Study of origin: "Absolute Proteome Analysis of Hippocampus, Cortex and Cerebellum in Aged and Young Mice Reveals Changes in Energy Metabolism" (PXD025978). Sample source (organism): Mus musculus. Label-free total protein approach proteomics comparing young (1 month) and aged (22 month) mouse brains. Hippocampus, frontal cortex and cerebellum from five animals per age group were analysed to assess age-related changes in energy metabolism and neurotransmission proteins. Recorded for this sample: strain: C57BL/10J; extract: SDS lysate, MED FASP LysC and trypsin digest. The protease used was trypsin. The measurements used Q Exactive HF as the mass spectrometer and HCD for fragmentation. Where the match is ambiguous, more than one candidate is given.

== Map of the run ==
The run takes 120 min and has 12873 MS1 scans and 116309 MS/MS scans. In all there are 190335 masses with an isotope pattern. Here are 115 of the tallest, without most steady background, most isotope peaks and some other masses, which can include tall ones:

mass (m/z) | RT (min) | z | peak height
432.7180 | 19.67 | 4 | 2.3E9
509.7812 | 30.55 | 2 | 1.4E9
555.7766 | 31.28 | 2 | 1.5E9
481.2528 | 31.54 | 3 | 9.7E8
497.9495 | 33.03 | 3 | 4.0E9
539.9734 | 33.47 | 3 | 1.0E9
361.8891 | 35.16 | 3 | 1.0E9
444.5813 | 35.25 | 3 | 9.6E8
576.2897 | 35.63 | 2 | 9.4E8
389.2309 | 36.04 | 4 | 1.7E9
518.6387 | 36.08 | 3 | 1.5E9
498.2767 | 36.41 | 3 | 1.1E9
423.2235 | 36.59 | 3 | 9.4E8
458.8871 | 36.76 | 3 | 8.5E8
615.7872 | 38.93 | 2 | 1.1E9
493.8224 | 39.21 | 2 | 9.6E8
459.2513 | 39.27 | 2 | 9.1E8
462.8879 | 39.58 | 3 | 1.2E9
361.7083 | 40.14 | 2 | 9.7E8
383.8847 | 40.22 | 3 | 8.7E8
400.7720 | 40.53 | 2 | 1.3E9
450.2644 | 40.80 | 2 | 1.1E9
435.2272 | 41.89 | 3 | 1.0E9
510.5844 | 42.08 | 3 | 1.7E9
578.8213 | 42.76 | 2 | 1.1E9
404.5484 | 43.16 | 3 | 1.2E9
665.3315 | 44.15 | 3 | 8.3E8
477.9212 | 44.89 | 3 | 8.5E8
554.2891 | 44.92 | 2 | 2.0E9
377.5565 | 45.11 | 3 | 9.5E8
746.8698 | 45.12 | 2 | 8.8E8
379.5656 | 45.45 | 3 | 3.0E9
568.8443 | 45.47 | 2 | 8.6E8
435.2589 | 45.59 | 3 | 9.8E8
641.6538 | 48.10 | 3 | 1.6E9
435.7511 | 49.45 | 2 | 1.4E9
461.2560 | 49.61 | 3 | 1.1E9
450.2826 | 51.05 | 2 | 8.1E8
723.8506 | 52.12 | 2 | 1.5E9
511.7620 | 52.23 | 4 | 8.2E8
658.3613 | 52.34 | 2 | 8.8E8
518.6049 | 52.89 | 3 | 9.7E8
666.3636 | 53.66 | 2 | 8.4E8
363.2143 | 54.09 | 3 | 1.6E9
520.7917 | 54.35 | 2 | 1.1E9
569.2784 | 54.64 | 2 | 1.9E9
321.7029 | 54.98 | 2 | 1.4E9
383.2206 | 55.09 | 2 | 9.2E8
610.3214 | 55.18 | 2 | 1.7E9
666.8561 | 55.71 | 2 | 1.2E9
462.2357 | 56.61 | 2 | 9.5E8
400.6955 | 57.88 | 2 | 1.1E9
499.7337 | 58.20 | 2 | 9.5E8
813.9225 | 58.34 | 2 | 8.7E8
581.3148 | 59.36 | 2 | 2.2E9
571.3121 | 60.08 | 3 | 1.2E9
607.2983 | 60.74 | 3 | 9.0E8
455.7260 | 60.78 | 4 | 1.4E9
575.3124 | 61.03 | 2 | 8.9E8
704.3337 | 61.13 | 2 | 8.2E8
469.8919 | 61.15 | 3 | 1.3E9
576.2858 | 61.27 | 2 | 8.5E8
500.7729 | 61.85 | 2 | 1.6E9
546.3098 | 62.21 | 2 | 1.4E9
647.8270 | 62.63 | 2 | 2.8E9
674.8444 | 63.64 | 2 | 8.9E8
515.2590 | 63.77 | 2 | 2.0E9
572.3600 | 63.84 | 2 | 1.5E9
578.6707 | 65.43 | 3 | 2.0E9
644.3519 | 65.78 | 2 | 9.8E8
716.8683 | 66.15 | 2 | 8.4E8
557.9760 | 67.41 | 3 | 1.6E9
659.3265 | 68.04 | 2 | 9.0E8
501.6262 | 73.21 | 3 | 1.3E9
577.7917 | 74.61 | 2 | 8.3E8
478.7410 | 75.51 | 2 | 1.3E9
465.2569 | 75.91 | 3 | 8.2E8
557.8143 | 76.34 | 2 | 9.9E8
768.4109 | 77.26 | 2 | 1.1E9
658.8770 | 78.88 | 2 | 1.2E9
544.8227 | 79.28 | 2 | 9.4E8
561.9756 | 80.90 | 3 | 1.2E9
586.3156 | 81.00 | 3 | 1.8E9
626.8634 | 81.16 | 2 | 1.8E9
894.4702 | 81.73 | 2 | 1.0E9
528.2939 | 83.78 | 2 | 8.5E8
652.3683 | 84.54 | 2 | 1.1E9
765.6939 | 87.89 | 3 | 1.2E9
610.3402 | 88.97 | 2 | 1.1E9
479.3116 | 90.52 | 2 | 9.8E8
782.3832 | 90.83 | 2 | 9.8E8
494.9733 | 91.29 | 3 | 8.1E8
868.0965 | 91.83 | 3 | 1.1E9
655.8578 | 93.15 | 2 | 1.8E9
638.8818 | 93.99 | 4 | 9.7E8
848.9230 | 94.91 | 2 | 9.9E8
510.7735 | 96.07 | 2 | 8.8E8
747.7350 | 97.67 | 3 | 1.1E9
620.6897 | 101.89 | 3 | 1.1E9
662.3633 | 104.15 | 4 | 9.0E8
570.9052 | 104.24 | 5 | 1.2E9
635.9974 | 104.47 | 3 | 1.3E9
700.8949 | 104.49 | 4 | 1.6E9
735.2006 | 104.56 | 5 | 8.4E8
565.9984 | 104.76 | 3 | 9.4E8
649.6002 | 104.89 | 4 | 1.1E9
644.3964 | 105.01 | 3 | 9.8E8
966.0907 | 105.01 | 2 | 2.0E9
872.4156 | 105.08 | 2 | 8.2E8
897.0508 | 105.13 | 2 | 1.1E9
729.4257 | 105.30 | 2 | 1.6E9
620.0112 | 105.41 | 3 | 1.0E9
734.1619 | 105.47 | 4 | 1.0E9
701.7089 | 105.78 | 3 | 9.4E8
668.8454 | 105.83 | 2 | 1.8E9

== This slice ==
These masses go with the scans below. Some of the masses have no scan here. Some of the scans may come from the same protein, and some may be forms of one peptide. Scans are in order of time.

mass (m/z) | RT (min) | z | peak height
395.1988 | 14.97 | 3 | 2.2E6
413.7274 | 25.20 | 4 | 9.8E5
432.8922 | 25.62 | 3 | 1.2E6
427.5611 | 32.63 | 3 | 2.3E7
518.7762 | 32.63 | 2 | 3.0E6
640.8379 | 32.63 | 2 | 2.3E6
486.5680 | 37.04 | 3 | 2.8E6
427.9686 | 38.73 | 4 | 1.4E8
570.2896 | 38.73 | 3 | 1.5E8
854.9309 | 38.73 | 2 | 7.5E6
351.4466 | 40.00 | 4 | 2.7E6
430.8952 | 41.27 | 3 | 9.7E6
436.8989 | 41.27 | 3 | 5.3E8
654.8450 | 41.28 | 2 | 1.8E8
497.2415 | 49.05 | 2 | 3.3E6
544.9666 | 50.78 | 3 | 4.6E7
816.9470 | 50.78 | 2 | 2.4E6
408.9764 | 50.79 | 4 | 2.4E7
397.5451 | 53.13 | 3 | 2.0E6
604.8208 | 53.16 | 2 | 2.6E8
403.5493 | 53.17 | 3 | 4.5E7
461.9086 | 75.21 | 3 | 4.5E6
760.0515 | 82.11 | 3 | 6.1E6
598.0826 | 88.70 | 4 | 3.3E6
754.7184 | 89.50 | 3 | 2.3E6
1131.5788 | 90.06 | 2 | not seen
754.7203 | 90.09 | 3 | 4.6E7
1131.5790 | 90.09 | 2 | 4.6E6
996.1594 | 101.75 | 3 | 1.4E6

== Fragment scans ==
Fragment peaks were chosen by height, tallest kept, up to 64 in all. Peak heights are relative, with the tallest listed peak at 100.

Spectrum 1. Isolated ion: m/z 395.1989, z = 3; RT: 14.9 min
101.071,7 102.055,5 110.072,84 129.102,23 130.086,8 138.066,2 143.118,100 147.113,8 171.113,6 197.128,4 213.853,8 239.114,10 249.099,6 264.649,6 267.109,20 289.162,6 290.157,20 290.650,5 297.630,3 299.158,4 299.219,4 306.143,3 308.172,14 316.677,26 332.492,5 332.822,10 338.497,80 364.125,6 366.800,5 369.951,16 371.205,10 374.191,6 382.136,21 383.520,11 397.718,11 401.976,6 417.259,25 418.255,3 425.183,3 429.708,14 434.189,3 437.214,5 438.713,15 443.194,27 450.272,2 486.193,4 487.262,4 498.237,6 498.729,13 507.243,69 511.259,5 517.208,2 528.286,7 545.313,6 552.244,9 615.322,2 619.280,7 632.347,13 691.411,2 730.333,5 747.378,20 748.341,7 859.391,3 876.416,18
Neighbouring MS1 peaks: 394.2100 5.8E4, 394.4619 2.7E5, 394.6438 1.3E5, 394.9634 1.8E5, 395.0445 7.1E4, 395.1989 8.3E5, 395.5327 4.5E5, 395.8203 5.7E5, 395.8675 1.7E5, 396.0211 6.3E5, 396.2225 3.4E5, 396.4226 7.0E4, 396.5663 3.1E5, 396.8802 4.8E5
Assignments: immonium Q = 101.071, immonium E = 102.055, immonium H = 110.072, y1-H2O = 129.102, y1-NH3 = 130.086, a2 = 143.118, y1 = 147.113, b2 = 171.113, int HE-CO = 239.114, int HE-H2O = 249.099, y4-NH3^2+ = 264.649, int HE = 267.109, b3-H2O = 290.157, b3 = 308.172, y5^2+ = 316.677, y8^3+ = 338.497, int HED-H2O = 364.125, y6^2+ = 374.191, int HED = 382.136, y3 = 417.259, y7-H2O^2+ = 429.708, b4 = 437.214, y7^2+ = 438.713, y8-H2O^2+ = 498.237, y8-NH3^2+ = 498.729, y8^2+ = 507.243, y4-NH3 = 528.286, y4 = 545.313, b5 = 552.244, y5-NH3 = 615.322, y5 = 632.347, y6 = 747.378, y7-NH3 = 859.391, y7 = 876.416
Potential peptides:
  GIHEDSQNRK: 99%
Source protein: Heat shock protein HSP 90-alpha (Hsp90aa1, P07901)

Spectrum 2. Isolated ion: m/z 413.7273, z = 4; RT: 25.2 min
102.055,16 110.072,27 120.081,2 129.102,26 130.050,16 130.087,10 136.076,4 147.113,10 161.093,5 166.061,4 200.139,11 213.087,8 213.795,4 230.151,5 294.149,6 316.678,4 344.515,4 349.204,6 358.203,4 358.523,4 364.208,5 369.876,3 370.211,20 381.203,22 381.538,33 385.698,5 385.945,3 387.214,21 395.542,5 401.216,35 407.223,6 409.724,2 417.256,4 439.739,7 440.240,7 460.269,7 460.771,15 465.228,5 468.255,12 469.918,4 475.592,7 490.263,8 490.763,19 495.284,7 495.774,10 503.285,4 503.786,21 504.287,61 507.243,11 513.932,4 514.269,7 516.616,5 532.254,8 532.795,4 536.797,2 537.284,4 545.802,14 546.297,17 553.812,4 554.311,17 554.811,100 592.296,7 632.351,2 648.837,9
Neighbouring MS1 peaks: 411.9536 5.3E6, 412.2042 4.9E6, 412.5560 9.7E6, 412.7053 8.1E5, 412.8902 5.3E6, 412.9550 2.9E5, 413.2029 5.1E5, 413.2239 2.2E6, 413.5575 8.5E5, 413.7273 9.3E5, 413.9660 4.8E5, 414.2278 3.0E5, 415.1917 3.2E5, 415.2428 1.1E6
Relative to scan 1, this peptide measures about 468.31 Da heavier. Shared peaks include scan 1's y1, y3, y5, y5^2+ and y8^2+.
Assignments: immonium E = 102.055, immonium H = 110.072, y1-H2O = 129.102, y1-NH3 = 130.087, y1 = 147.113, a2 = 200.139, y5^2+ = 316.678, y3 = 417.256, y12^3+ = 475.592, y8^2+ = 507.243, y10^2+ = 592.296, y5 = 632.351, y11^2+ = 648.837
Potential peptides:
  NIKLGIHEDSQNRK: 90%
Source protein: Heat shock protein HSP 90-alpha (Hsp90aa1, P07901)

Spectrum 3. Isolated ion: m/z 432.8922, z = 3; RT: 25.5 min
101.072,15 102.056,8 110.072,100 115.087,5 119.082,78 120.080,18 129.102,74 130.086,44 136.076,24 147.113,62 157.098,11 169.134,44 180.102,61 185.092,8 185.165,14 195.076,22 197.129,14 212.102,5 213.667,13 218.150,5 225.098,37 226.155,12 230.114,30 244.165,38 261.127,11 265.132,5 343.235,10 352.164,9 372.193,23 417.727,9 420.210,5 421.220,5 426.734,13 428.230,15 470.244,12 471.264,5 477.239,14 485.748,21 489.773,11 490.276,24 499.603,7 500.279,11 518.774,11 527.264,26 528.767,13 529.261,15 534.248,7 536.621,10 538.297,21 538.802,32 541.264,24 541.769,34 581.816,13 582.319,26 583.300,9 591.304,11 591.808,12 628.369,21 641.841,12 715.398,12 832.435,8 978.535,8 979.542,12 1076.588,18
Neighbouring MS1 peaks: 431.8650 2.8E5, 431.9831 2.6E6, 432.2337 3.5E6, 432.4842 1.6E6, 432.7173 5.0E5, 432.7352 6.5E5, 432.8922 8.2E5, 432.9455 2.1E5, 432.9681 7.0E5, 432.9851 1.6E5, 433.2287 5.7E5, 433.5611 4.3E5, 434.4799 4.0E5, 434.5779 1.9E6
Assignments: immonium H = 110.072, y1-H2O = 129.102, y1-NH3 = 130.086, y1 = 147.113, b2-CH4SO = 197.129, b2 = 261.127, y3 = 343.235, y8-H2O^2+ = 417.727, y8^2+ = 426.734, y9^2+ = 470.244, y10^2+ = 518.774, y6 = 628.369, y7 = 715.398
Potential peptides:
  LM(+15.99)PSHSPSTPVK: 95%
  LM(+15.99)PSHSPSTVPK: 5%
Source protein: Uncharacterized protein (2310061I04Rik, Q3UM69)

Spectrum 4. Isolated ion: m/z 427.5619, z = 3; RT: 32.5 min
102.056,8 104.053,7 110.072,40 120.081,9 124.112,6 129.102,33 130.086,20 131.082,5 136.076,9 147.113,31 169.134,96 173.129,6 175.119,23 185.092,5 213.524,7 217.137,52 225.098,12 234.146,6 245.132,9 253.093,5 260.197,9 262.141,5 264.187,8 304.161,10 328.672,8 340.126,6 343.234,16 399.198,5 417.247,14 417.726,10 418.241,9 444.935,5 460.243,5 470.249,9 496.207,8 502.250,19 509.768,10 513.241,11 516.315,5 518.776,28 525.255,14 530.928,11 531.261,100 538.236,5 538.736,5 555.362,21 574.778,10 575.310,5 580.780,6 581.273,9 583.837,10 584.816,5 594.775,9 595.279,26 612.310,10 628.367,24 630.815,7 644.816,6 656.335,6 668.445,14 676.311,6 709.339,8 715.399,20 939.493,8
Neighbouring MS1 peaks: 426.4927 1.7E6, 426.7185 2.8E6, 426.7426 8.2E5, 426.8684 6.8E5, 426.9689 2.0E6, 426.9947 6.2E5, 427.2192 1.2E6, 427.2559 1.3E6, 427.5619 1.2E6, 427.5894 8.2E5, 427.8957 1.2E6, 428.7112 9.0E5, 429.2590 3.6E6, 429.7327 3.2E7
Relative to scan 3, the neutral mass is about 15.99 Da lighter. Shared peaks include scan 3's y1, y3, y6, y7, y9^2+ and y10^2+. Shifted by that mass: scan 3's b2 to 245.132.
Assignments: immonium M = 104.053, immonium H = 110.072, y1-H2O = 129.102, y1-NH3 = 130.086, y1 = 147.113, a2 = 217.137, b2 = 245.132, y3 = 343.234, y8-H2O^2+ = 417.726, y9^2+ = 470.249, y10-H2O^2+ = 509.768, y10^2+ = 518.776, y6 = 628.367, y7 = 715.399, y9 = 939.493
Potential peptides:
  LMPSHSPSTPVK: 99%
Source protein: Uncharacterized protein (2310061I04Rik, Q3UM69)

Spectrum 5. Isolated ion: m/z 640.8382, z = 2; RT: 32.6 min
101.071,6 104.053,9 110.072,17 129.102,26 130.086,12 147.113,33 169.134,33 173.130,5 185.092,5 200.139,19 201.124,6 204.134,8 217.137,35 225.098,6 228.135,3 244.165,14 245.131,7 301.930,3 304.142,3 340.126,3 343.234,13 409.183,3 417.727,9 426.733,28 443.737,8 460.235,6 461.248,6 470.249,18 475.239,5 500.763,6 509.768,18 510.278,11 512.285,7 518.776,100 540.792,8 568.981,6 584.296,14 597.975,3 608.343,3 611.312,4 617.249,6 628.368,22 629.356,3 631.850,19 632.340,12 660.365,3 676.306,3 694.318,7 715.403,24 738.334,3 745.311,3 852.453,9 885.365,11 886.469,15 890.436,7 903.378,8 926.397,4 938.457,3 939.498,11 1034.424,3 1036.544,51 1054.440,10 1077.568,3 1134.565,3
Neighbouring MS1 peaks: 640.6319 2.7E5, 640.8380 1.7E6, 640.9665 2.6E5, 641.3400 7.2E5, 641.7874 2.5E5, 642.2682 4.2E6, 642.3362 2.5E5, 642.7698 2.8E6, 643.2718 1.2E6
Same neutral mass as scan 4, at another charge and at about the same time. The peaks in common include that scan's b2, y1, y3, y6, y7, y9, y9^2+ and y10^2+.
Assignments: immonium M = 104.053, immonium H = 110.072, y1-H2O = 129.102, y1-NH3 = 130.086, y1 = 147.113, int PS = 185.092, a2 = 217.137, int SH = 225.098, b2 = 245.131, y3 = 343.234, int PSHS = 409.183, y8-H2O^2+ = 417.727, y8^2+ = 426.733, y9-H2O^2+ = 461.248, y9^2+ = 470.249, y10-H2O^2+ = 509.768, y10^2+ = 518.776, y11^2+ = 584.296, y6 = 628.368, y7 = 715.403, y8 = 852.453, y9 = 939.498, y10 = 1036.544, b11 = 1134.565
Potential peptides:
  LMPSHSPSTPVK: 99%
Source protein: Uncharacterized protein (2310061I04Rik, Q3UM69)

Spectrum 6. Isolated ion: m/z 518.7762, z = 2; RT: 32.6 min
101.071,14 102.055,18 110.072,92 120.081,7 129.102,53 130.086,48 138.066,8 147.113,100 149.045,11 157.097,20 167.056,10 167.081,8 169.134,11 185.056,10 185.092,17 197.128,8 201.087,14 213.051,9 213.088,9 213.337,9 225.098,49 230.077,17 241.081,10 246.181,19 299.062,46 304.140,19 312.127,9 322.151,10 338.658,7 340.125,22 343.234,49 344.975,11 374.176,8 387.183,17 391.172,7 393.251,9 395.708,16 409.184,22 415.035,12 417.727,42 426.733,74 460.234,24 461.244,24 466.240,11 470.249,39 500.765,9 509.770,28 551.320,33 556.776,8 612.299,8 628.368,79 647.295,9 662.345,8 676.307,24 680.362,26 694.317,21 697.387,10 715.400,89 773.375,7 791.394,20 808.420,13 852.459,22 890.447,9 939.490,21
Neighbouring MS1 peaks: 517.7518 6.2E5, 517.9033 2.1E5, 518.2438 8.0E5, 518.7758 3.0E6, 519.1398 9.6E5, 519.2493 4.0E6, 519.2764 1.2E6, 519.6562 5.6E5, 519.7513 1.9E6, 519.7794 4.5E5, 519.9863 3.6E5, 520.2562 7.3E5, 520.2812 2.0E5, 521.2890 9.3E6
Compared with scan 5, this peptide measures about 244.12 Da lighter. The two peak together, so the shorter may have broken off the longer in the ion source. Shared peaks include scan 5's y1, y3, y6, y7, y8, y8^2+, y9 and y9^2+.
Assignments: immonium H = 110.072, y1-H2O = 129.102, y1-NH3 = 130.086, y1 = 147.113, a2 = 157.097, b2-H2O = 167.081, int PV-CO = 169.134, b2 = 185.092, int PV = 197.128, int SH = 225.098, y2 = 246.181, b3-H2O = 304.140, b3 = 322.151, b7-H2O^2+ = 338.658, y3 = 343.234, b8-H2O^2+ = 387.183, b4-H2O = 391.172, b4 = 409.184, y8-H2O^2+ = 417.727, y8^2+ = 426.733, y9-H2O^2+ = 461.244, y9^2+ = 470.249, p-H2O^2+ = 509.770, y6 = 628.368, b7-H2O = 676.307, b7 = 694.317, y7-H2O = 697.387, y7 = 715.400, y8 = 852.459, y9 = 939.490
Potential peptides:
  PSHSPSTPVK: 99%
Source protein: Uncharacterized protein (2310061I04Rik, Q3UM69)

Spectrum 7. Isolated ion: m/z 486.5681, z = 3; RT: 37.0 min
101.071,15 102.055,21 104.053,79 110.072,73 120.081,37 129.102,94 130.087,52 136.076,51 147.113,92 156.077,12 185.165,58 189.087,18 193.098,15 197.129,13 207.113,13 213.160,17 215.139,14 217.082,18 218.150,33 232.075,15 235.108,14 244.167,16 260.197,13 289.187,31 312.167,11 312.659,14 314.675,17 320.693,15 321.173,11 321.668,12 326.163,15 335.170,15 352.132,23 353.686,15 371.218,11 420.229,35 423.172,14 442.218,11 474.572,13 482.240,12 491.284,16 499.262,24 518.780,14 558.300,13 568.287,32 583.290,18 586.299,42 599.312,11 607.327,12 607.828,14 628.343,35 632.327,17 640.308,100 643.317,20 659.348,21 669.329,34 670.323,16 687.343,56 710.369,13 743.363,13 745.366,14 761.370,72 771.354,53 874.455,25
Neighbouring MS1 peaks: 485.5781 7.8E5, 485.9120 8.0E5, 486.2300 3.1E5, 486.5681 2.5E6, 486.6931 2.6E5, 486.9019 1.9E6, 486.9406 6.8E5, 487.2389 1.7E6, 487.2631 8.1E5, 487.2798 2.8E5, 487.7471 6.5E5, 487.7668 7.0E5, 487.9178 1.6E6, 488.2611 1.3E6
Assignments: immonium M = 104.053, y1-H2O = 129.102, y1-NH3 = 130.087, immonium Y = 136.076, y1 = 147.113, int ST = 189.087, y2 = 218.150, y3 = 289.187, b6-H2O^2+ = 335.170, int MGY = 352.132, y4 = 420.229, int GYMA = 423.172, b4-NH3 = 482.240, b4 = 499.262, a5 = 558.300, b5-H2O = 568.287, y5 = 583.290, b5 = 586.299, y6 = 640.308, a6 = 659.348, b6-H2O = 669.329, b6-NH3 = 670.323, b6 = 687.343, y7 = 771.354
Potential peptides:
  LRDNSTMGYMAAK: 99%
Source protein: Heat shock protein HSP 90-alpha (Hsp90aa1, P07901)

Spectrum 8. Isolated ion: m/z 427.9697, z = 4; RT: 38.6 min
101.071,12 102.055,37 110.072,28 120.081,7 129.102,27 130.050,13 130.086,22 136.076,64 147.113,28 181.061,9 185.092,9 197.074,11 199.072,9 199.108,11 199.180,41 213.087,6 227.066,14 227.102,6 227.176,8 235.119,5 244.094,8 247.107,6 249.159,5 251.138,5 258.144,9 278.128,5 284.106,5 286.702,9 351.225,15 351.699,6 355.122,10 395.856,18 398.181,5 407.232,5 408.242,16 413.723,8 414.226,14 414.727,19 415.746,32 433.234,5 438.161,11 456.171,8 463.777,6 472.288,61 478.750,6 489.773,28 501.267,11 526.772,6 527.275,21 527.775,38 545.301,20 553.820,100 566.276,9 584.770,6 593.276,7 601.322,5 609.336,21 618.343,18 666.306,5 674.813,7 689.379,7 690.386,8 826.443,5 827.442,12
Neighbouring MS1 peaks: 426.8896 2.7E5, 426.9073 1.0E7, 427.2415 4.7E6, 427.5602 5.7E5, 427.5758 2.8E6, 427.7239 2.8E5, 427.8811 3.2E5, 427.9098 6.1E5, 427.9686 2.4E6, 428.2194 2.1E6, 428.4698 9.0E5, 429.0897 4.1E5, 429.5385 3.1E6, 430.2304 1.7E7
Assignments: immonium Q = 101.071, a1 = 102.055, y1-H2O = 129.102, y1-NH3 = 130.086, immonium Y = 136.076, y1 = 147.113, b2-H2O = 227.066, int DQ = 244.094, y4^2+ = 286.702, y5^2+ = 351.225, b3-H2O = 355.122, y6-NH3^2+ = 407.232, y6^2+ = 415.746, b4-H2O = 456.171, y7-NH3^2+ = 463.777, y7^2+ = 472.288, y12^3+ = 527.275, y8-NH3^2+ = 545.301, y8^2+ = 553.820, y9-H2O^2+ = 609.336, y9^2+ = 618.343
Potential peptides:
  EDQTEYLEERRIK: 99%
Source protein: Heat shock protein HSP 90-alpha (Hsp90aa1, P07901)

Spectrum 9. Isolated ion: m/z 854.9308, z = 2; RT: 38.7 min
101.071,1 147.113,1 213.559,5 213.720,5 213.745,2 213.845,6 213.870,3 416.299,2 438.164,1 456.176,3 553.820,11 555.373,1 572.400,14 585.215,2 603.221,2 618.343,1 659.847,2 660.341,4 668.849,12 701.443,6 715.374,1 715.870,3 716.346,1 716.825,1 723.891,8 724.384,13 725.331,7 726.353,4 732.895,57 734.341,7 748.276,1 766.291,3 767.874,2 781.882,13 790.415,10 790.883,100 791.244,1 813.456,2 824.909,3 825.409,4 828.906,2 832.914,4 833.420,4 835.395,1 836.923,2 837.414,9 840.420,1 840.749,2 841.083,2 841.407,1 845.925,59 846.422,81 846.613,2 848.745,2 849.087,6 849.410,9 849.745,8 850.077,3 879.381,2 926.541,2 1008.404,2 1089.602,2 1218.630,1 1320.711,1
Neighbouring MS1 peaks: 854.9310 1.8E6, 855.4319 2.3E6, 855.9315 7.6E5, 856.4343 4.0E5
The same neutral mass as scan 8, in a different charge state and at about the same time. Recurring here: that scan's y1, y8^2+ and y9^2+.
Assignments: immonium Q = 101.071, y1 = 147.113, y3 = 416.299, b4-H2O = 456.176, y8^2+ = 553.820, y4-NH3 = 555.373, y4 = 572.400, b5-H2O = 585.215, b5 = 603.221, y9^2+ = 618.343, y5 = 701.443, b11-NH3^2+ = 716.825, y11-H2O^2+ = 723.891, y11-NH3^2+ = 724.384, b11^2+ = 725.331, y11^2+ = 732.895, b6-H2O = 748.276, b6 = 766.291, b12^2+ = 781.882, y12^2+ = 790.415, y6-NH3 = 813.456, p-H2O^2+ = 845.925, p-NH3^2+ = 846.422, b7 = 879.381, y7-NH3 = 926.541, y8-NH3 = 1089.602
Potential peptides:
  EDQTEYLEERRIK: 99%
Source protein: Heat shock protein HSP 90-alpha (Hsp90aa1, P07901)

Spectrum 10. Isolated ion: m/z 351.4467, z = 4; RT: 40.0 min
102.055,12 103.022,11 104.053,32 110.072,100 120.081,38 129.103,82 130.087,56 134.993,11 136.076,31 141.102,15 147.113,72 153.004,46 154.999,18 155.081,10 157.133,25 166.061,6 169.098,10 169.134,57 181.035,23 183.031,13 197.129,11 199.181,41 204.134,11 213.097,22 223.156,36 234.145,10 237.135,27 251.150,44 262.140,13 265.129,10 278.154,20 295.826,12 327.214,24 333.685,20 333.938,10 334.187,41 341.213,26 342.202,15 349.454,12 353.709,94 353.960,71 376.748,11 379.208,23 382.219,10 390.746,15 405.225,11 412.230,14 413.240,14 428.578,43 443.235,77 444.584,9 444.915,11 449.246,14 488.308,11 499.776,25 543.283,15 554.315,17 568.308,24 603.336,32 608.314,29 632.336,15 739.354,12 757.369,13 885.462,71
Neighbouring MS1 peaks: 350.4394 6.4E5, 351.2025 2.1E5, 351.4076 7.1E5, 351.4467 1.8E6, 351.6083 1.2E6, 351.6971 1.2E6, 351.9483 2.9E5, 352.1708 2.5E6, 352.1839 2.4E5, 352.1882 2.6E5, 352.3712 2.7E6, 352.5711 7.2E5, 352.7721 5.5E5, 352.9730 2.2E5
Assignments: immonium E = 102.055, immonium M = 104.053, immonium H = 110.072, y1-H2O = 129.103, y1-NH3 = 130.087, a2 = 141.102, y1 = 147.113, b2 = 169.098, y2 = 278.154, y7^3+ = 295.826, y11^4+ = 333.685, y11^4+ isotope = 333.938, int PVH = 334.187, y9^3+ = 379.208, int PQR = 382.219, b4 = 405.225, y10^3+ = 412.230, y7^2+ = 443.235, y11^3+ = 444.584, y11^3+ isotope = 444.915, y8^2+ = 499.776, y9^2+ = 568.308, int PQRPE = 608.314, int PQRPEM = 739.354, y7 = 885.462
Potential peptides:
  APVHLPQRPEMK: 99%
Source protein: Bromodomain-containing protein 4 (Brd4, Q9ESU6)

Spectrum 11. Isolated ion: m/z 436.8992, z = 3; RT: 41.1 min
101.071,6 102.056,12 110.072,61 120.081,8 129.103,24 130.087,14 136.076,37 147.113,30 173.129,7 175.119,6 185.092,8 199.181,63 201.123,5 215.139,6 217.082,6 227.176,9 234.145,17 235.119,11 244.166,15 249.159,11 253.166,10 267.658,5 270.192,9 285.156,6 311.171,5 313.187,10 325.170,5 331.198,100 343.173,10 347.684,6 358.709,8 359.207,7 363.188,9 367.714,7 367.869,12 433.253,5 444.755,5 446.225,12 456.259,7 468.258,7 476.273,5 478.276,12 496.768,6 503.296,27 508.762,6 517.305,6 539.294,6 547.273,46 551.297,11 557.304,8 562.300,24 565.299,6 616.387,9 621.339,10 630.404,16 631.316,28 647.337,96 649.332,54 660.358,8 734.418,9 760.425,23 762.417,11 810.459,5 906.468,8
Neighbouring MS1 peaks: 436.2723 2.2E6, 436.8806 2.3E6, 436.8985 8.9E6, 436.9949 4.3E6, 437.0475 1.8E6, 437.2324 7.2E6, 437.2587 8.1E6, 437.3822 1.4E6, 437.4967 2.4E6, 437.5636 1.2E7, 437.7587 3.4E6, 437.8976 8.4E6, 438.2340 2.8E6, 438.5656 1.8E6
Assignments: immonium E = 102.056, y1-H2O = 129.103, y1-NH3 = 130.087, immonium Y = 136.076, y1 = 147.113, int SL-CO = 173.129, int PS = 185.092, int SL = 201.123, int LT = 215.139, int ES = 217.082, y2 = 234.145, b2-NH3 = 253.166, b2 = 270.192, y3-H2O = 313.187, b5^2+ = 325.170, y3 = 331.198, b3 = 433.253, y4 = 446.225, y5 = 547.273, b4 = 562.300, a5 = 621.339, b5-H2O = 631.316, b5 = 649.332, y6 = 660.358, a6 = 734.418, b6 = 762.417
Potential peptides:
  IRYESLTDPSK: 99%
Source protein: Heat shock protein HSP 90-alpha (Hsp90aa1, P07901) (or a close relative)

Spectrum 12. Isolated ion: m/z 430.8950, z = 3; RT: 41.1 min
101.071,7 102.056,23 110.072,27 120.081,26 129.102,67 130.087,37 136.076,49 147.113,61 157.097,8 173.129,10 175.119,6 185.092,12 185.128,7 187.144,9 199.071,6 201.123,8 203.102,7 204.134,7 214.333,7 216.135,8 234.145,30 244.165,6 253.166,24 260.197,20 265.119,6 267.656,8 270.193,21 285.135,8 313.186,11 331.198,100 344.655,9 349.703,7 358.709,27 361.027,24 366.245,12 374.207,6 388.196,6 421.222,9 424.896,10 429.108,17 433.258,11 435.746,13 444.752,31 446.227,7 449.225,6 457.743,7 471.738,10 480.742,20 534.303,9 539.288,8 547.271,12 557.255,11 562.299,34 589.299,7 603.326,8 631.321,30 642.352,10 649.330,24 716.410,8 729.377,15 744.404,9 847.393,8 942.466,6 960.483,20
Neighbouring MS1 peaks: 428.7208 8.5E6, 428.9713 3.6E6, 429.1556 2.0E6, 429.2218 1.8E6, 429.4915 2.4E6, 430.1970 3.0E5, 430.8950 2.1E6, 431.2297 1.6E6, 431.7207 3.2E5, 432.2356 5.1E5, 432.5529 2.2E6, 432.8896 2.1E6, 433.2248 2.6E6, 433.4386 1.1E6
Assignments: immonium E = 102.056, y1-H2O = 129.102, y1-NH3 = 130.087, immonium Y = 136.076, y1 = 147.113, y3-H2O^2+ = 157.097, int PS = 185.092, int ES(-18.01) = 199.071, y2-H2O = 216.135, y2 = 234.145, b2-NH3 = 253.166, b2 = 270.193, y3-H2O = 313.186, y3 = 331.198, p-H2O^3+ = 424.896, b3 = 433.258, y4 = 446.227, b8-H2O^2+ = 471.738, b8^2+ = 480.742, a4 = 534.303, y5 = 547.271, b4 = 562.299, y10^2+ = 589.299, a5 = 603.326, b5 = 631.321, y6-H2O = 642.352, a6 = 716.410, y7 = 729.377, b6 = 744.404, b8-H2O = 942.466, b8 = 960.483
Potential peptides:
  IRYES(-18.01)LTDPSK: 40%
  IRYESLT(-18.01)DPSK: 15%
Source protein: Heat shock protein HSP 90-alpha (Hsp90aa1, P07901) (or a close relative), if the peptide is right

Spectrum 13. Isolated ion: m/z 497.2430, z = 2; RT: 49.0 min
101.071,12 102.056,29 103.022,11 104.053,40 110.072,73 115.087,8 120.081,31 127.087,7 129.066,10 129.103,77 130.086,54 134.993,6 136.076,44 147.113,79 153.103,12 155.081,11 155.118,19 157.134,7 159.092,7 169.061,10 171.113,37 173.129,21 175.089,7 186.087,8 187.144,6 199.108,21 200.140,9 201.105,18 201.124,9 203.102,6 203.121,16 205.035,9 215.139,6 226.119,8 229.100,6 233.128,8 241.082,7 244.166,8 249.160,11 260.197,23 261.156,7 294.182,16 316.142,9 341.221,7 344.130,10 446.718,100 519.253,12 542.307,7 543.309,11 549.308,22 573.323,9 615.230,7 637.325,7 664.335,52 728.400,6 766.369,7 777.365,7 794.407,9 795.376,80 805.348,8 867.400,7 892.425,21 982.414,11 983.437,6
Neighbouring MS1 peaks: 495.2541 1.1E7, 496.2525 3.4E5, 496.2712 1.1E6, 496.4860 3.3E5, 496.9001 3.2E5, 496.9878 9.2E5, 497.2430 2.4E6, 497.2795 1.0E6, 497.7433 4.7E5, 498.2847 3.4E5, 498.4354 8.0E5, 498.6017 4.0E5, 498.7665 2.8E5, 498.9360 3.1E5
Assignments: immonium M = 104.053, y1-H2O = 129.103, y1-NH3 = 130.086, y1 = 147.113, a2 = 171.113, int TI-CO = 187.144, b2 = 199.108, int PM-CO = 201.105, y4-NH3^2+ = 201.124, int TI = 215.139, int PM = 229.100, y2 = 260.197, int PMD = 344.130, y8^2+ = 446.718, y5 = 549.308, b6-H2O = 615.230, y6 = 664.335, y7-H2O = 777.365, y7 = 795.376, y8 = 892.425
Potential peptides:
  TPMDMGTIK: 99%
Source protein: Bromodomain-containing protein 4 (Brd4, Q9ESU6)

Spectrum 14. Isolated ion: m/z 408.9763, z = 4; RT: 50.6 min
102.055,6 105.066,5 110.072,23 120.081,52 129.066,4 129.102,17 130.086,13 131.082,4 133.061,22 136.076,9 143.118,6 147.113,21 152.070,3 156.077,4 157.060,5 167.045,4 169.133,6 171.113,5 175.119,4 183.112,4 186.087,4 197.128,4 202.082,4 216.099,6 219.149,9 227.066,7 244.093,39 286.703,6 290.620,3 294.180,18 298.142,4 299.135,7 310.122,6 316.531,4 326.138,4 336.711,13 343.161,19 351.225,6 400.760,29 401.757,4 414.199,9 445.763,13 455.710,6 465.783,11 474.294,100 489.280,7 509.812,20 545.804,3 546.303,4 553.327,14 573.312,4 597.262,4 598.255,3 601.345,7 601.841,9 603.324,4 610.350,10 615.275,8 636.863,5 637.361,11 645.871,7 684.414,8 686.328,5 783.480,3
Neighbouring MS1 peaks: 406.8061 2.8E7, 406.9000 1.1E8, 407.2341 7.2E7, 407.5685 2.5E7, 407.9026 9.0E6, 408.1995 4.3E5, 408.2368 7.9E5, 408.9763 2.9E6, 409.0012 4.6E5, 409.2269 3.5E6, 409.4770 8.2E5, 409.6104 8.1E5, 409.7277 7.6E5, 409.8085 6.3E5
Assignments: immonium E = 102.055, immonium F = 120.081, y1-H2O = 129.102, y1-NH3 = 130.086, int VA-CO = 143.118, y1 = 147.113, int VA = 171.113, int AN = 186.087, int NS = 202.082, a2 = 216.099, b2-NH3 = 227.066, b2 = 244.093, y4^2+ = 286.703, y7^3+ = 316.531, b3-NH3 = 326.138, b3 = 343.161, y5^2+ = 351.225, y6^2+ = 400.760, b4 = 414.199, y7-NH3^2+ = 465.783, y7^2+ = 474.294, y8^2+ = 509.812, y9^2+ = 553.327, b6-H2O = 597.262, y10-H2O^2+ = 601.345, y10-NH3^2+ = 601.841, y10^2+ = 610.350, b6 = 615.275, y11-H2O^2+ = 636.863, y11-NH3^2+ = 637.361, y11^2+ = 645.871, y5-NH3 = 684.414, y6-NH3 = 783.480
Potential peptides:
  DQVANSAFVERLRK: 99%
Source protein: Heat shock protein HSP 90-alpha (Hsp90aa1, P07901)

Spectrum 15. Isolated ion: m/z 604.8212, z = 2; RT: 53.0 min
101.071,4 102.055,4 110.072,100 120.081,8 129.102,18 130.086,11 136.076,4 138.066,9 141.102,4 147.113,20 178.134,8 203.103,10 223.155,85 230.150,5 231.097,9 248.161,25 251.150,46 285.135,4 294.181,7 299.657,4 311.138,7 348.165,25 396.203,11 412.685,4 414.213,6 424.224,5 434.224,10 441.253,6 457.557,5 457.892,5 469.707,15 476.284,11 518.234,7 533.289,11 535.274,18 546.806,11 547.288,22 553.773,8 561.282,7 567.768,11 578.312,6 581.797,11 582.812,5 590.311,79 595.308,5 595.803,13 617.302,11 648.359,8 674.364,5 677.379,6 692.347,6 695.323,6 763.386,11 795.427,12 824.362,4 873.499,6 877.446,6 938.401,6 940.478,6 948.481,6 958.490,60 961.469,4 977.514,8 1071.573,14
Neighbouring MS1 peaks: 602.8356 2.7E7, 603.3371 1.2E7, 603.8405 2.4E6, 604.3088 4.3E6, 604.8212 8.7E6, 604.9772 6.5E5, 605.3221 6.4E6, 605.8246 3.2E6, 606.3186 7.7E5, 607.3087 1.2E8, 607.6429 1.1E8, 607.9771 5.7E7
Assignments: immonium E = 102.055, immonium H = 110.072, immonium F = 120.081, y1-H2O = 129.102, y1-NH3 = 130.086, immonium Y = 136.076, y1 = 147.113, int ET-CO = 203.103, a2 = 223.155, y2-H2O = 230.150, int ET = 231.097, y2 = 248.161, b2 = 251.150, int YF = 311.138, b3-H2O = 396.203, b3 = 414.213, int IYF = 424.224, y4 = 434.224, a4 = 533.289, y5 = 535.274, b4 = 561.282, y6 = 648.359, b5 = 674.364, y7 = 795.427, y8-H2O = 940.478, y8 = 958.490, y9 = 1071.573
Potential peptides:
  HIYFITGETK: 99%
Source protein: Heat shock protein HSP 90-alpha (Hsp90aa1, P07901)

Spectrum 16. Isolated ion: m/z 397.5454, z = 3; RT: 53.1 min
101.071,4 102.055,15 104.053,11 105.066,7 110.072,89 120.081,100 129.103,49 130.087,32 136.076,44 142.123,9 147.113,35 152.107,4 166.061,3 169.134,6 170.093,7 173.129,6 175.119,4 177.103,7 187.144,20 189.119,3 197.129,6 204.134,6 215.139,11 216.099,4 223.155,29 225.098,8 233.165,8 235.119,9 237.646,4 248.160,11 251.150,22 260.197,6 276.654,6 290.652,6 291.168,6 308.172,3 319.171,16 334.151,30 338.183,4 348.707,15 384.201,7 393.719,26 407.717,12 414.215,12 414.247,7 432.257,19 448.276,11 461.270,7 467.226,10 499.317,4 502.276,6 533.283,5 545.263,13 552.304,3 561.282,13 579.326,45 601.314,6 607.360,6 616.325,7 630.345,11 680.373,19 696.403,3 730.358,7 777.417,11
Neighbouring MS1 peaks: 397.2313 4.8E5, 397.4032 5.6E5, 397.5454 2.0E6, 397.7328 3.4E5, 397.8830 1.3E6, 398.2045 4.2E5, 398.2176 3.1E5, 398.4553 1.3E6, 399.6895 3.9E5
Against scan 15, this peptide measures about 18.01 Da lighter. Recurring here: that scan's b2, b3, b4, y1 and y2. Moved by the same mass: scan 15's y6 to 630.345, y7 to 777.417.
Assignments: immonium E = 102.055, immonium H = 110.072, immonium F = 120.081, y1-H2O = 129.103, y1-NH3 = 130.087, immonium Y = 136.076, y1 = 147.113, int IT(-18.01)-CO = 169.134, int IT(-18.01) = 197.129, a2 = 223.155, y2 = 248.160, b2 = 251.150, b7^2+ = 407.717, b3 = 414.215, b4 = 561.282, y6 = 630.345, y7 = 777.417
Potential peptides:
  HIYFIT(-18.01)GETK: 70%
  HIYFITGE(-18.01)TK: 15%
Source protein: Heat shock protein HSP 90-alpha (Hsp90aa1, P07901)

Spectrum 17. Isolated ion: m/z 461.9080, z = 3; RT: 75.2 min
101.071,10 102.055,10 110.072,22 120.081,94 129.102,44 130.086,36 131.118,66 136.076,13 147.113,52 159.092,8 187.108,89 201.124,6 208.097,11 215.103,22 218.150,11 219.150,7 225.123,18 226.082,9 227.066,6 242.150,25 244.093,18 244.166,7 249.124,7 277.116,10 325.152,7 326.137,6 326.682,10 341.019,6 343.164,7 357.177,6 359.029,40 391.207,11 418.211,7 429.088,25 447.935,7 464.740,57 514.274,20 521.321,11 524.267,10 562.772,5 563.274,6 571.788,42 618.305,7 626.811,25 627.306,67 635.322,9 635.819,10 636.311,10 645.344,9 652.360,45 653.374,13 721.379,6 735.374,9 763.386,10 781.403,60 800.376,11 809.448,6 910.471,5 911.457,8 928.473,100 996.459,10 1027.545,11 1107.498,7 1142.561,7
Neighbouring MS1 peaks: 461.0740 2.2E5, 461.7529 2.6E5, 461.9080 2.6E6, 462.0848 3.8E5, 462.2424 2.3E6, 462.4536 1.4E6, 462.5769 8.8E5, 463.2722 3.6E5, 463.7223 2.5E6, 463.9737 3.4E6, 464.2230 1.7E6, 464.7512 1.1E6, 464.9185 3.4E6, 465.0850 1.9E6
Assignments: immonium Q = 101.071, immonium E = 102.055, immonium F = 120.081, y1-H2O = 129.102, y1-NH3 = 130.086, y1 = 147.113, int DV-CO = 187.108, y2-NH3 = 201.124, int DV = 215.103, y2 = 218.150, b2-NH3 = 225.123, b2 = 242.150, int QD = 244.093, int FE-CO = 249.124, int FE = 277.116, y5^2+ = 326.682, int QDV = 343.164, b3 = 357.177, y6^2+ = 391.207, y7^2+ = 464.740, y8^2+ = 514.274, y4 = 521.321, y9-NH3^2+ = 563.274, y9^2+ = 571.788, y10-H2O^2+ = 626.811, y10-NH3^2+ = 627.306, y10^2+ = 635.819, y5 = 652.360, y6-H2O = 763.386, y6 = 781.403, y7 = 928.473, y8 = 1027.545, y9 = 1142.561
Potential peptides:
  LQDVFEMRFAK: 99%
Source protein: Bromodomain-containing protein 4 (Brd4, Q9ESU6) (or a close relative)

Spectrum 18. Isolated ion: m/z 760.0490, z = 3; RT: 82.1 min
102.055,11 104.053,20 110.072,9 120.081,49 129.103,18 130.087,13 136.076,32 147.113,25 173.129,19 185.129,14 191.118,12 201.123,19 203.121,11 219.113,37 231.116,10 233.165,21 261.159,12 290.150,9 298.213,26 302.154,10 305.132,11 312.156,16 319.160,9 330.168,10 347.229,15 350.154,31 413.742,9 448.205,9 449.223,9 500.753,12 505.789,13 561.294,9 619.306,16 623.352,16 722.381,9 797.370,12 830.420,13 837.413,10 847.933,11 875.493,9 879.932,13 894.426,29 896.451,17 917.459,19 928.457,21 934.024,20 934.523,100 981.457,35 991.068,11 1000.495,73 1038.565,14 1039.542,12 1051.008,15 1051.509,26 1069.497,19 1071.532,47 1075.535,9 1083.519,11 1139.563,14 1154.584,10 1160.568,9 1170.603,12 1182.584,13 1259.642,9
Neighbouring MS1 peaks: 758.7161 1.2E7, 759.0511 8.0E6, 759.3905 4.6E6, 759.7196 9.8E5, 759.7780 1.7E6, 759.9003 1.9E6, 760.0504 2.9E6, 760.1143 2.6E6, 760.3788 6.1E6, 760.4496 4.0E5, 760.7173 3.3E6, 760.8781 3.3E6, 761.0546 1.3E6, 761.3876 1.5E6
Assignments: immonium E = 102.055, immonium M = 104.053, y1-H2O = 129.103, y1-NH3 = 130.087, immonium Y = 136.076, y1 = 147.113, a2 = 173.129, b2 = 201.123, b3-H2O = 312.156, b3 = 330.168, y3 = 347.229, y6 = 722.381, b7 = 875.493, y8 = 894.426, y9-CH4SO = 917.459, y9 = 981.457, b8 = 1038.565, y11-CH4SO = 1075.535, p^2+ = 1139.563
Potential peptides:
  LSELLRYYTSASGDEM(+15.99)VSLK: 99%
Source protein: Heat shock protein HSP 90-alpha (Hsp90aa1, P07901)

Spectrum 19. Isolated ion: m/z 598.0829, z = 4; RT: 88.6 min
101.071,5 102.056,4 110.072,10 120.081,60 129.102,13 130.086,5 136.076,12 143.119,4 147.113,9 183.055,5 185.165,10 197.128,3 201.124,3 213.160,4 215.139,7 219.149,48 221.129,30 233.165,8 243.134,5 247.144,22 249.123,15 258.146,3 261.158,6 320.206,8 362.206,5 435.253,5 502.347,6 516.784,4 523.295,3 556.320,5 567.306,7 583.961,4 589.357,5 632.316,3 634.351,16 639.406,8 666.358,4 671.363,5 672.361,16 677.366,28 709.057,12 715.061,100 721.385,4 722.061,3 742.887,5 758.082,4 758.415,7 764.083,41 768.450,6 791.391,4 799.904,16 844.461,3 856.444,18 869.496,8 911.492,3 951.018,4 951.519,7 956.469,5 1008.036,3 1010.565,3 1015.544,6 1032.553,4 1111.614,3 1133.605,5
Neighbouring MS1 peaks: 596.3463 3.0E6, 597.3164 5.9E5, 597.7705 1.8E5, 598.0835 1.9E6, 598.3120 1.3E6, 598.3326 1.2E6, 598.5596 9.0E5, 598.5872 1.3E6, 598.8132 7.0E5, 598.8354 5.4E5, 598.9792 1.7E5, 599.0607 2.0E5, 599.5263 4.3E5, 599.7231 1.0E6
Assignments: no assignments
Potential peptides: no peptide assigned

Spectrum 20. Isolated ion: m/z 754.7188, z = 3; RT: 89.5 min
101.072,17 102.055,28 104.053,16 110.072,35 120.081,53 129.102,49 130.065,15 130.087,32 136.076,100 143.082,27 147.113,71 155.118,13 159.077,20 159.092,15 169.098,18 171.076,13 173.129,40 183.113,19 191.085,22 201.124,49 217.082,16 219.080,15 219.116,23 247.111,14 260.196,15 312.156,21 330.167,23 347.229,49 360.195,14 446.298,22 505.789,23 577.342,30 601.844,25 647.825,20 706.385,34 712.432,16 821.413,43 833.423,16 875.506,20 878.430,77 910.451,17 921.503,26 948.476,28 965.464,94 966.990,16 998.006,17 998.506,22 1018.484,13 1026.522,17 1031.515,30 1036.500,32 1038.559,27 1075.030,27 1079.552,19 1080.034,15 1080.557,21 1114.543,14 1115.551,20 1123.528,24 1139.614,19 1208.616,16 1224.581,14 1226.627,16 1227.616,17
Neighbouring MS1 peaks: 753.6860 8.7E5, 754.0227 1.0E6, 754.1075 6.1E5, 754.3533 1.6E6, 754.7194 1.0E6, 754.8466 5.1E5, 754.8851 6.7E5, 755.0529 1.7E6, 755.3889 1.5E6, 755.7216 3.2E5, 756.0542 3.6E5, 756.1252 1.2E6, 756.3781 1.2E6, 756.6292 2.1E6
Against scan 18, the neutral mass is about 15.99 Da lighter. Shared peaks include scan 18's b2, b3, b7, b8, y1 and y3. Moved by the same mass: that scan's y6 to 706.385, y8 to 878.430, y9 to 965.464.
Assignments: immonium E = 102.055, immonium M = 104.053, y1-H2O = 129.102, y1-NH3 = 130.087, immonium Y = 136.076, y1 = 147.113, int SA = 159.077, a2 = 173.129, b2-H2O = 183.113, b2 = 201.124, int SE = 217.082, y2 = 260.196, b3-H2O = 312.156, b3 = 330.167, y3 = 347.229, y4 = 446.298, y5 = 577.342, y6 = 706.385, b6 = 712.432, y7 = 821.413, b7 = 875.506, y8 = 878.430, y16^2+ = 910.451, y9 = 965.464, y17^2+ = 966.990, y10-H2O = 1018.484, y18^2+ = 1031.515, y10 = 1036.500, b8 = 1038.559, y19^2+ = 1075.030, y11 = 1123.528, b9 = 1139.614, y12 = 1224.581, b10 = 1226.627
Potential peptides:
  LSELLRYYTSASGDEMVSLK: 99%
Source protein: Heat shock protein HSP 90-alpha (Hsp90aa1, P07901)

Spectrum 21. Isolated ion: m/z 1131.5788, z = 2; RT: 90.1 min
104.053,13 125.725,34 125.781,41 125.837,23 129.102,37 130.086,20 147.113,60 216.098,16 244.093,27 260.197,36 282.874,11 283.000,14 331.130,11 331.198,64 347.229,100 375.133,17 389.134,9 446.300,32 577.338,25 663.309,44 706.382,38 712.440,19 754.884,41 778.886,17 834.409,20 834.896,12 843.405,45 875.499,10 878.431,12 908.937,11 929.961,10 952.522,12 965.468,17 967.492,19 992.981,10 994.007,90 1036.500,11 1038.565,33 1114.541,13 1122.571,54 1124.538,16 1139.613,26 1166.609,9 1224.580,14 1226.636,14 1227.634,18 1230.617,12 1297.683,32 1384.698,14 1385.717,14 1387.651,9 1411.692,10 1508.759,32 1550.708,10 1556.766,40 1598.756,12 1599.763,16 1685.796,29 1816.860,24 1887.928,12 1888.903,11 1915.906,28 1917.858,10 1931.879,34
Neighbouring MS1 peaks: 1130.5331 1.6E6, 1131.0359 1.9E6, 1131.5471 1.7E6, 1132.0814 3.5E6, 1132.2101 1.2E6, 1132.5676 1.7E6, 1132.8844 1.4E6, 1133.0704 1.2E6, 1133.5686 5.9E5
Same neutral mass as scan 20, in a different charge state. Recurring here: that scan's y3, y4, y5, y6, y8, y9, y10 and y12.
Assignments: immonium M = 104.053, y1-H2O = 129.102, y1-NH3 = 130.086, y1 = 147.113, int ASG = 216.098, y2 = 260.197, y3 = 347.229, int SGDE = 389.134, y4 = 446.300, y5 = 577.338, y6 = 706.382, b6 = 712.440, b14^2+ = 778.886, b15-H2O^2+ = 834.409, b15-NH3^2+ = 834.896, b15^2+ = 843.405, b7 = 875.499, y8 = 878.431, b16^2+ = 908.937, y9 = 965.468, b18-H2O^2+ = 992.981, y10 = 1036.500, b8 = 1038.565, p-H2O^2+ = 1122.571, b9 = 1139.613, y12 = 1224.580, b10 = 1226.636, b10 isotope = 1227.634, b11 = 1297.683, b12 = 1384.698, y13 = 1387.651, y14 = 1550.708, b14 = 1556.766, b15 = 1685.796, b16 = 1816.860, a17 = 1887.928, b17 = 1915.906
Potential peptides:
  LSELLRYYTSASGDEMVSLK: 90%
Source protein: Heat shock protein HSP 90-alpha (Hsp90aa1, P07901)

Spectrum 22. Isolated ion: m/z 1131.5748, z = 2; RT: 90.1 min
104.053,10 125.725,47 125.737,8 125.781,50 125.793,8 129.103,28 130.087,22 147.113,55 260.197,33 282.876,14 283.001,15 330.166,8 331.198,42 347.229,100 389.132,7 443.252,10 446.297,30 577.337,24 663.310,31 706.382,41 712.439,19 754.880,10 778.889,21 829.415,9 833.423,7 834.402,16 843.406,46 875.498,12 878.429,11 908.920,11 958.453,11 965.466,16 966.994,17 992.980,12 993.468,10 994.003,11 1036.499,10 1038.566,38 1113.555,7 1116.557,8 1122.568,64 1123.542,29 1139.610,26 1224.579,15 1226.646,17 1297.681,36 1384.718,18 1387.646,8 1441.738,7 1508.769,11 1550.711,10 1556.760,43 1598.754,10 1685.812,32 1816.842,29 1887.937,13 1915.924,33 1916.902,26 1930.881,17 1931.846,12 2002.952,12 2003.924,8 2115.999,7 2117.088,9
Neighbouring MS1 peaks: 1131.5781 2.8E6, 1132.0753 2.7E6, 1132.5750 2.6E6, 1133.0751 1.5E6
The same neutral mass as scan 20, in a different charge state. The peaks in common include that scan's y5, y6, y8, y9, y10, y11, y12 and y17^2+.
Assignments: immonium M = 104.053, y1-H2O = 129.103, y1-NH3 = 130.087, y1 = 147.113, y2 = 260.197, b3 = 330.166, y3 = 347.229, int SGDE = 389.132, b4 = 443.252, y4 = 446.297, y5 = 577.337, y6 = 706.382, b6 = 712.439, b14^2+ = 778.889, b15-H2O^2+ = 834.402, b15^2+ = 843.406, b7 = 875.498, y8 = 878.429, b16^2+ = 908.920, b17^2+ = 958.453, y9 = 965.466, y17^2+ = 966.994, b18-H2O^2+ = 992.980, b18-NH3^2+ = 993.468, y10 = 1036.499, b8 = 1038.566, p-H2O^2+ = 1122.568, y11 = 1123.542, b9 = 1139.610, y12 = 1224.579, b10 = 1226.646, b11 = 1297.681, b12 = 1384.718, y13 = 1387.646, b13 = 1441.738, y14 = 1550.711, b14 = 1556.760, b15 = 1685.812, b16 = 1816.842, b17 = 1915.924, b18 = 2002.952
Potential peptides:
  LSELLRYYTSASGDEMVSLK: 99%
Source protein: Heat shock protein HSP 90-alpha (Hsp90aa1, P07901)

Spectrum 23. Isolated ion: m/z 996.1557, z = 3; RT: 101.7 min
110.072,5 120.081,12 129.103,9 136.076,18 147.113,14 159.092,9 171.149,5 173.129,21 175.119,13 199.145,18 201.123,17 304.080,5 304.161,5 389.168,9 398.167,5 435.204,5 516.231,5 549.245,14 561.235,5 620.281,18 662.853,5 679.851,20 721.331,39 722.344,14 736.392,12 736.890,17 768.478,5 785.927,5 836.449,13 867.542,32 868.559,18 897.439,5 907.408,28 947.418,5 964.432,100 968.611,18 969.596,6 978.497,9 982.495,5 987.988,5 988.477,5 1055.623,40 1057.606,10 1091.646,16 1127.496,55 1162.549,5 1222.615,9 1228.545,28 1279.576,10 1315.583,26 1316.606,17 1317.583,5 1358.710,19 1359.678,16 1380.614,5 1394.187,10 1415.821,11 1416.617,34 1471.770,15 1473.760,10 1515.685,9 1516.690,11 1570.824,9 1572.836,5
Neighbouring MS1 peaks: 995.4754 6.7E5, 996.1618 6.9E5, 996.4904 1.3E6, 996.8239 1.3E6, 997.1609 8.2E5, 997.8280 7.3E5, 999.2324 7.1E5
Assignments: immonium Y = 136.076, immonium W = 159.092, a2 = 171.149, int VT-CO = 173.129, y1 = 175.119, b2 = 199.145, int VT = 201.123, int PCC = 304.080, y2 = 304.161, y3 = 435.204, int PCCIV = 516.231, y4 = 549.245, y5 = 620.281, b13^2+ = 679.851, y6 = 721.331, b14^2+ = 736.392, b14^2+ isotope = 736.890, b7 = 768.478, b15^2+ = 785.927, b16^2+ = 836.449, b8 = 867.542, y7 = 907.408, y8-NH3 = 947.418, y8 = 964.432, b10 = 1055.623, y9 = 1127.496, y10 = 1228.545, y11 = 1315.583, b13 = 1358.710, y12 = 1416.617, b14 = 1471.770, y13 = 1515.685, y13 isotope = 1516.690
Potential peptides:
  VVVSNRLVTSPCCIVTSTYGWTANMER: 99%
Source protein: Heat shock protein HSP 90-alpha (Hsp90aa1, P07901)

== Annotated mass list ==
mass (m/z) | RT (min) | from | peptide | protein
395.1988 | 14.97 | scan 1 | GIHEDSQNRK | Hsp90aa1
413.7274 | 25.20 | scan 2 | NIKLGIHEDSQNRK | Hsp90aa1
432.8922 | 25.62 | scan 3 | LM(+15.99)PSHSPSTPVK | Uncharacterized protein (Q3UM69)
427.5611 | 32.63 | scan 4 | LMPSHSPSTPVK | Uncharacterized protein (Q3UM69)
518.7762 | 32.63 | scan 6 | PSHSPSTPVK | Uncharacterized protein (Q3UM69)
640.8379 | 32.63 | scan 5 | LMPSHSPSTPVK | Uncharacterized protein (Q3UM69)
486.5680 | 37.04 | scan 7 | LRDNSTMGYMAAK | Hsp90aa1
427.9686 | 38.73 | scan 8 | EDQTEYLEERRIK | Hsp90aa1
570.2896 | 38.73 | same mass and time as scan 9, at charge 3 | EDQTEYLEERRIK | Hsp90aa1
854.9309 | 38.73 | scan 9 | EDQTEYLEERRIK | Hsp90aa1
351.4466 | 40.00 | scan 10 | APVHLPQRPEMK | Brd4
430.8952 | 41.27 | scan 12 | IRYES(-18.01)LTDPSK (only a guess) | Hsp90aa1 (or a close relative), if the peptide is right
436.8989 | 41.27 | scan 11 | IRYESLTDPSK | Hsp90aa1 (or a close relative)
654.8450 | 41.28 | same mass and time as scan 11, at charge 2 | IRYESLTDPSK | Hsp90aa1 (or a close relative)
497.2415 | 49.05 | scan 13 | TPMDMGTIK | Brd4
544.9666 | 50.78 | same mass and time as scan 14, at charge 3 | DQVANSAFVERLRK | Hsp90aa1
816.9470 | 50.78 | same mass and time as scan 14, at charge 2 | DQVANSAFVERLRK | Hsp90aa1
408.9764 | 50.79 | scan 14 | DQVANSAFVERLRK | Hsp90aa1
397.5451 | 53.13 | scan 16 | HIYFIT(-18.01)GETK (site uncertain) | Hsp90aa1
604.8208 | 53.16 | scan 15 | HIYFITGETK | Hsp90aa1
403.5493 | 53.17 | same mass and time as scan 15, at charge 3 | HIYFITGETK | Hsp90aa1
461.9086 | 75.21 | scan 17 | LQDVFEMRFAK | Brd4 (or a close relative)
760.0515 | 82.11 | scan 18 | LSELLRYYTSASGDEM(+15.99)VSLK | Hsp90aa1
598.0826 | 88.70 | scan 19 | no label | -
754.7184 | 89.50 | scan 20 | LSELLRYYTSASGDEMVSLK | Hsp90aa1
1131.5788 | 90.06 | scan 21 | LSELLRYYTSASGDEMVSLK | Hsp90aa1
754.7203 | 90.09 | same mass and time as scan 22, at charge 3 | LSELLRYYTSASGDEMVSLK | Hsp90aa1
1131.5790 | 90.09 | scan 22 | LSELLRYYTSASGDEMVSLK | Hsp90aa1
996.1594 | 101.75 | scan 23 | VVVSNRLVTSPCCIVTSTYGWTANMER | Hsp90aa1

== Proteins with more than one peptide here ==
- Scans 1, 2, 7, 8, 9, 11, 14, 15, 16, 18, 20, 21, 22 and 23: 9 peptides of Heat shock protein HSP 90-alpha (Hsp90aa1, P07901). These scans cover residues 59-69, 192-204, 445-458, 460-479, 491-514, 587-613 and 620-632 of its 733 residues. 1 of the peptides could also come from a close relative. Scan 12 may belong here too.
- Scans 3, 4, 5 and 6: 2 peptides of Uncharacterized protein (2310061I04Rik, Q3UM69). These scans cover residues 302-313 of its 338 residues.
- Scans 10, 13 and 17: 3 peptides of Bromodomain-containing protein 4 (Brd4, Q9ESU6). These scans cover residues 103-111, 447-457 and 1178-1189 of its 1400 residues. 1 of the peptides could also come from a close relative.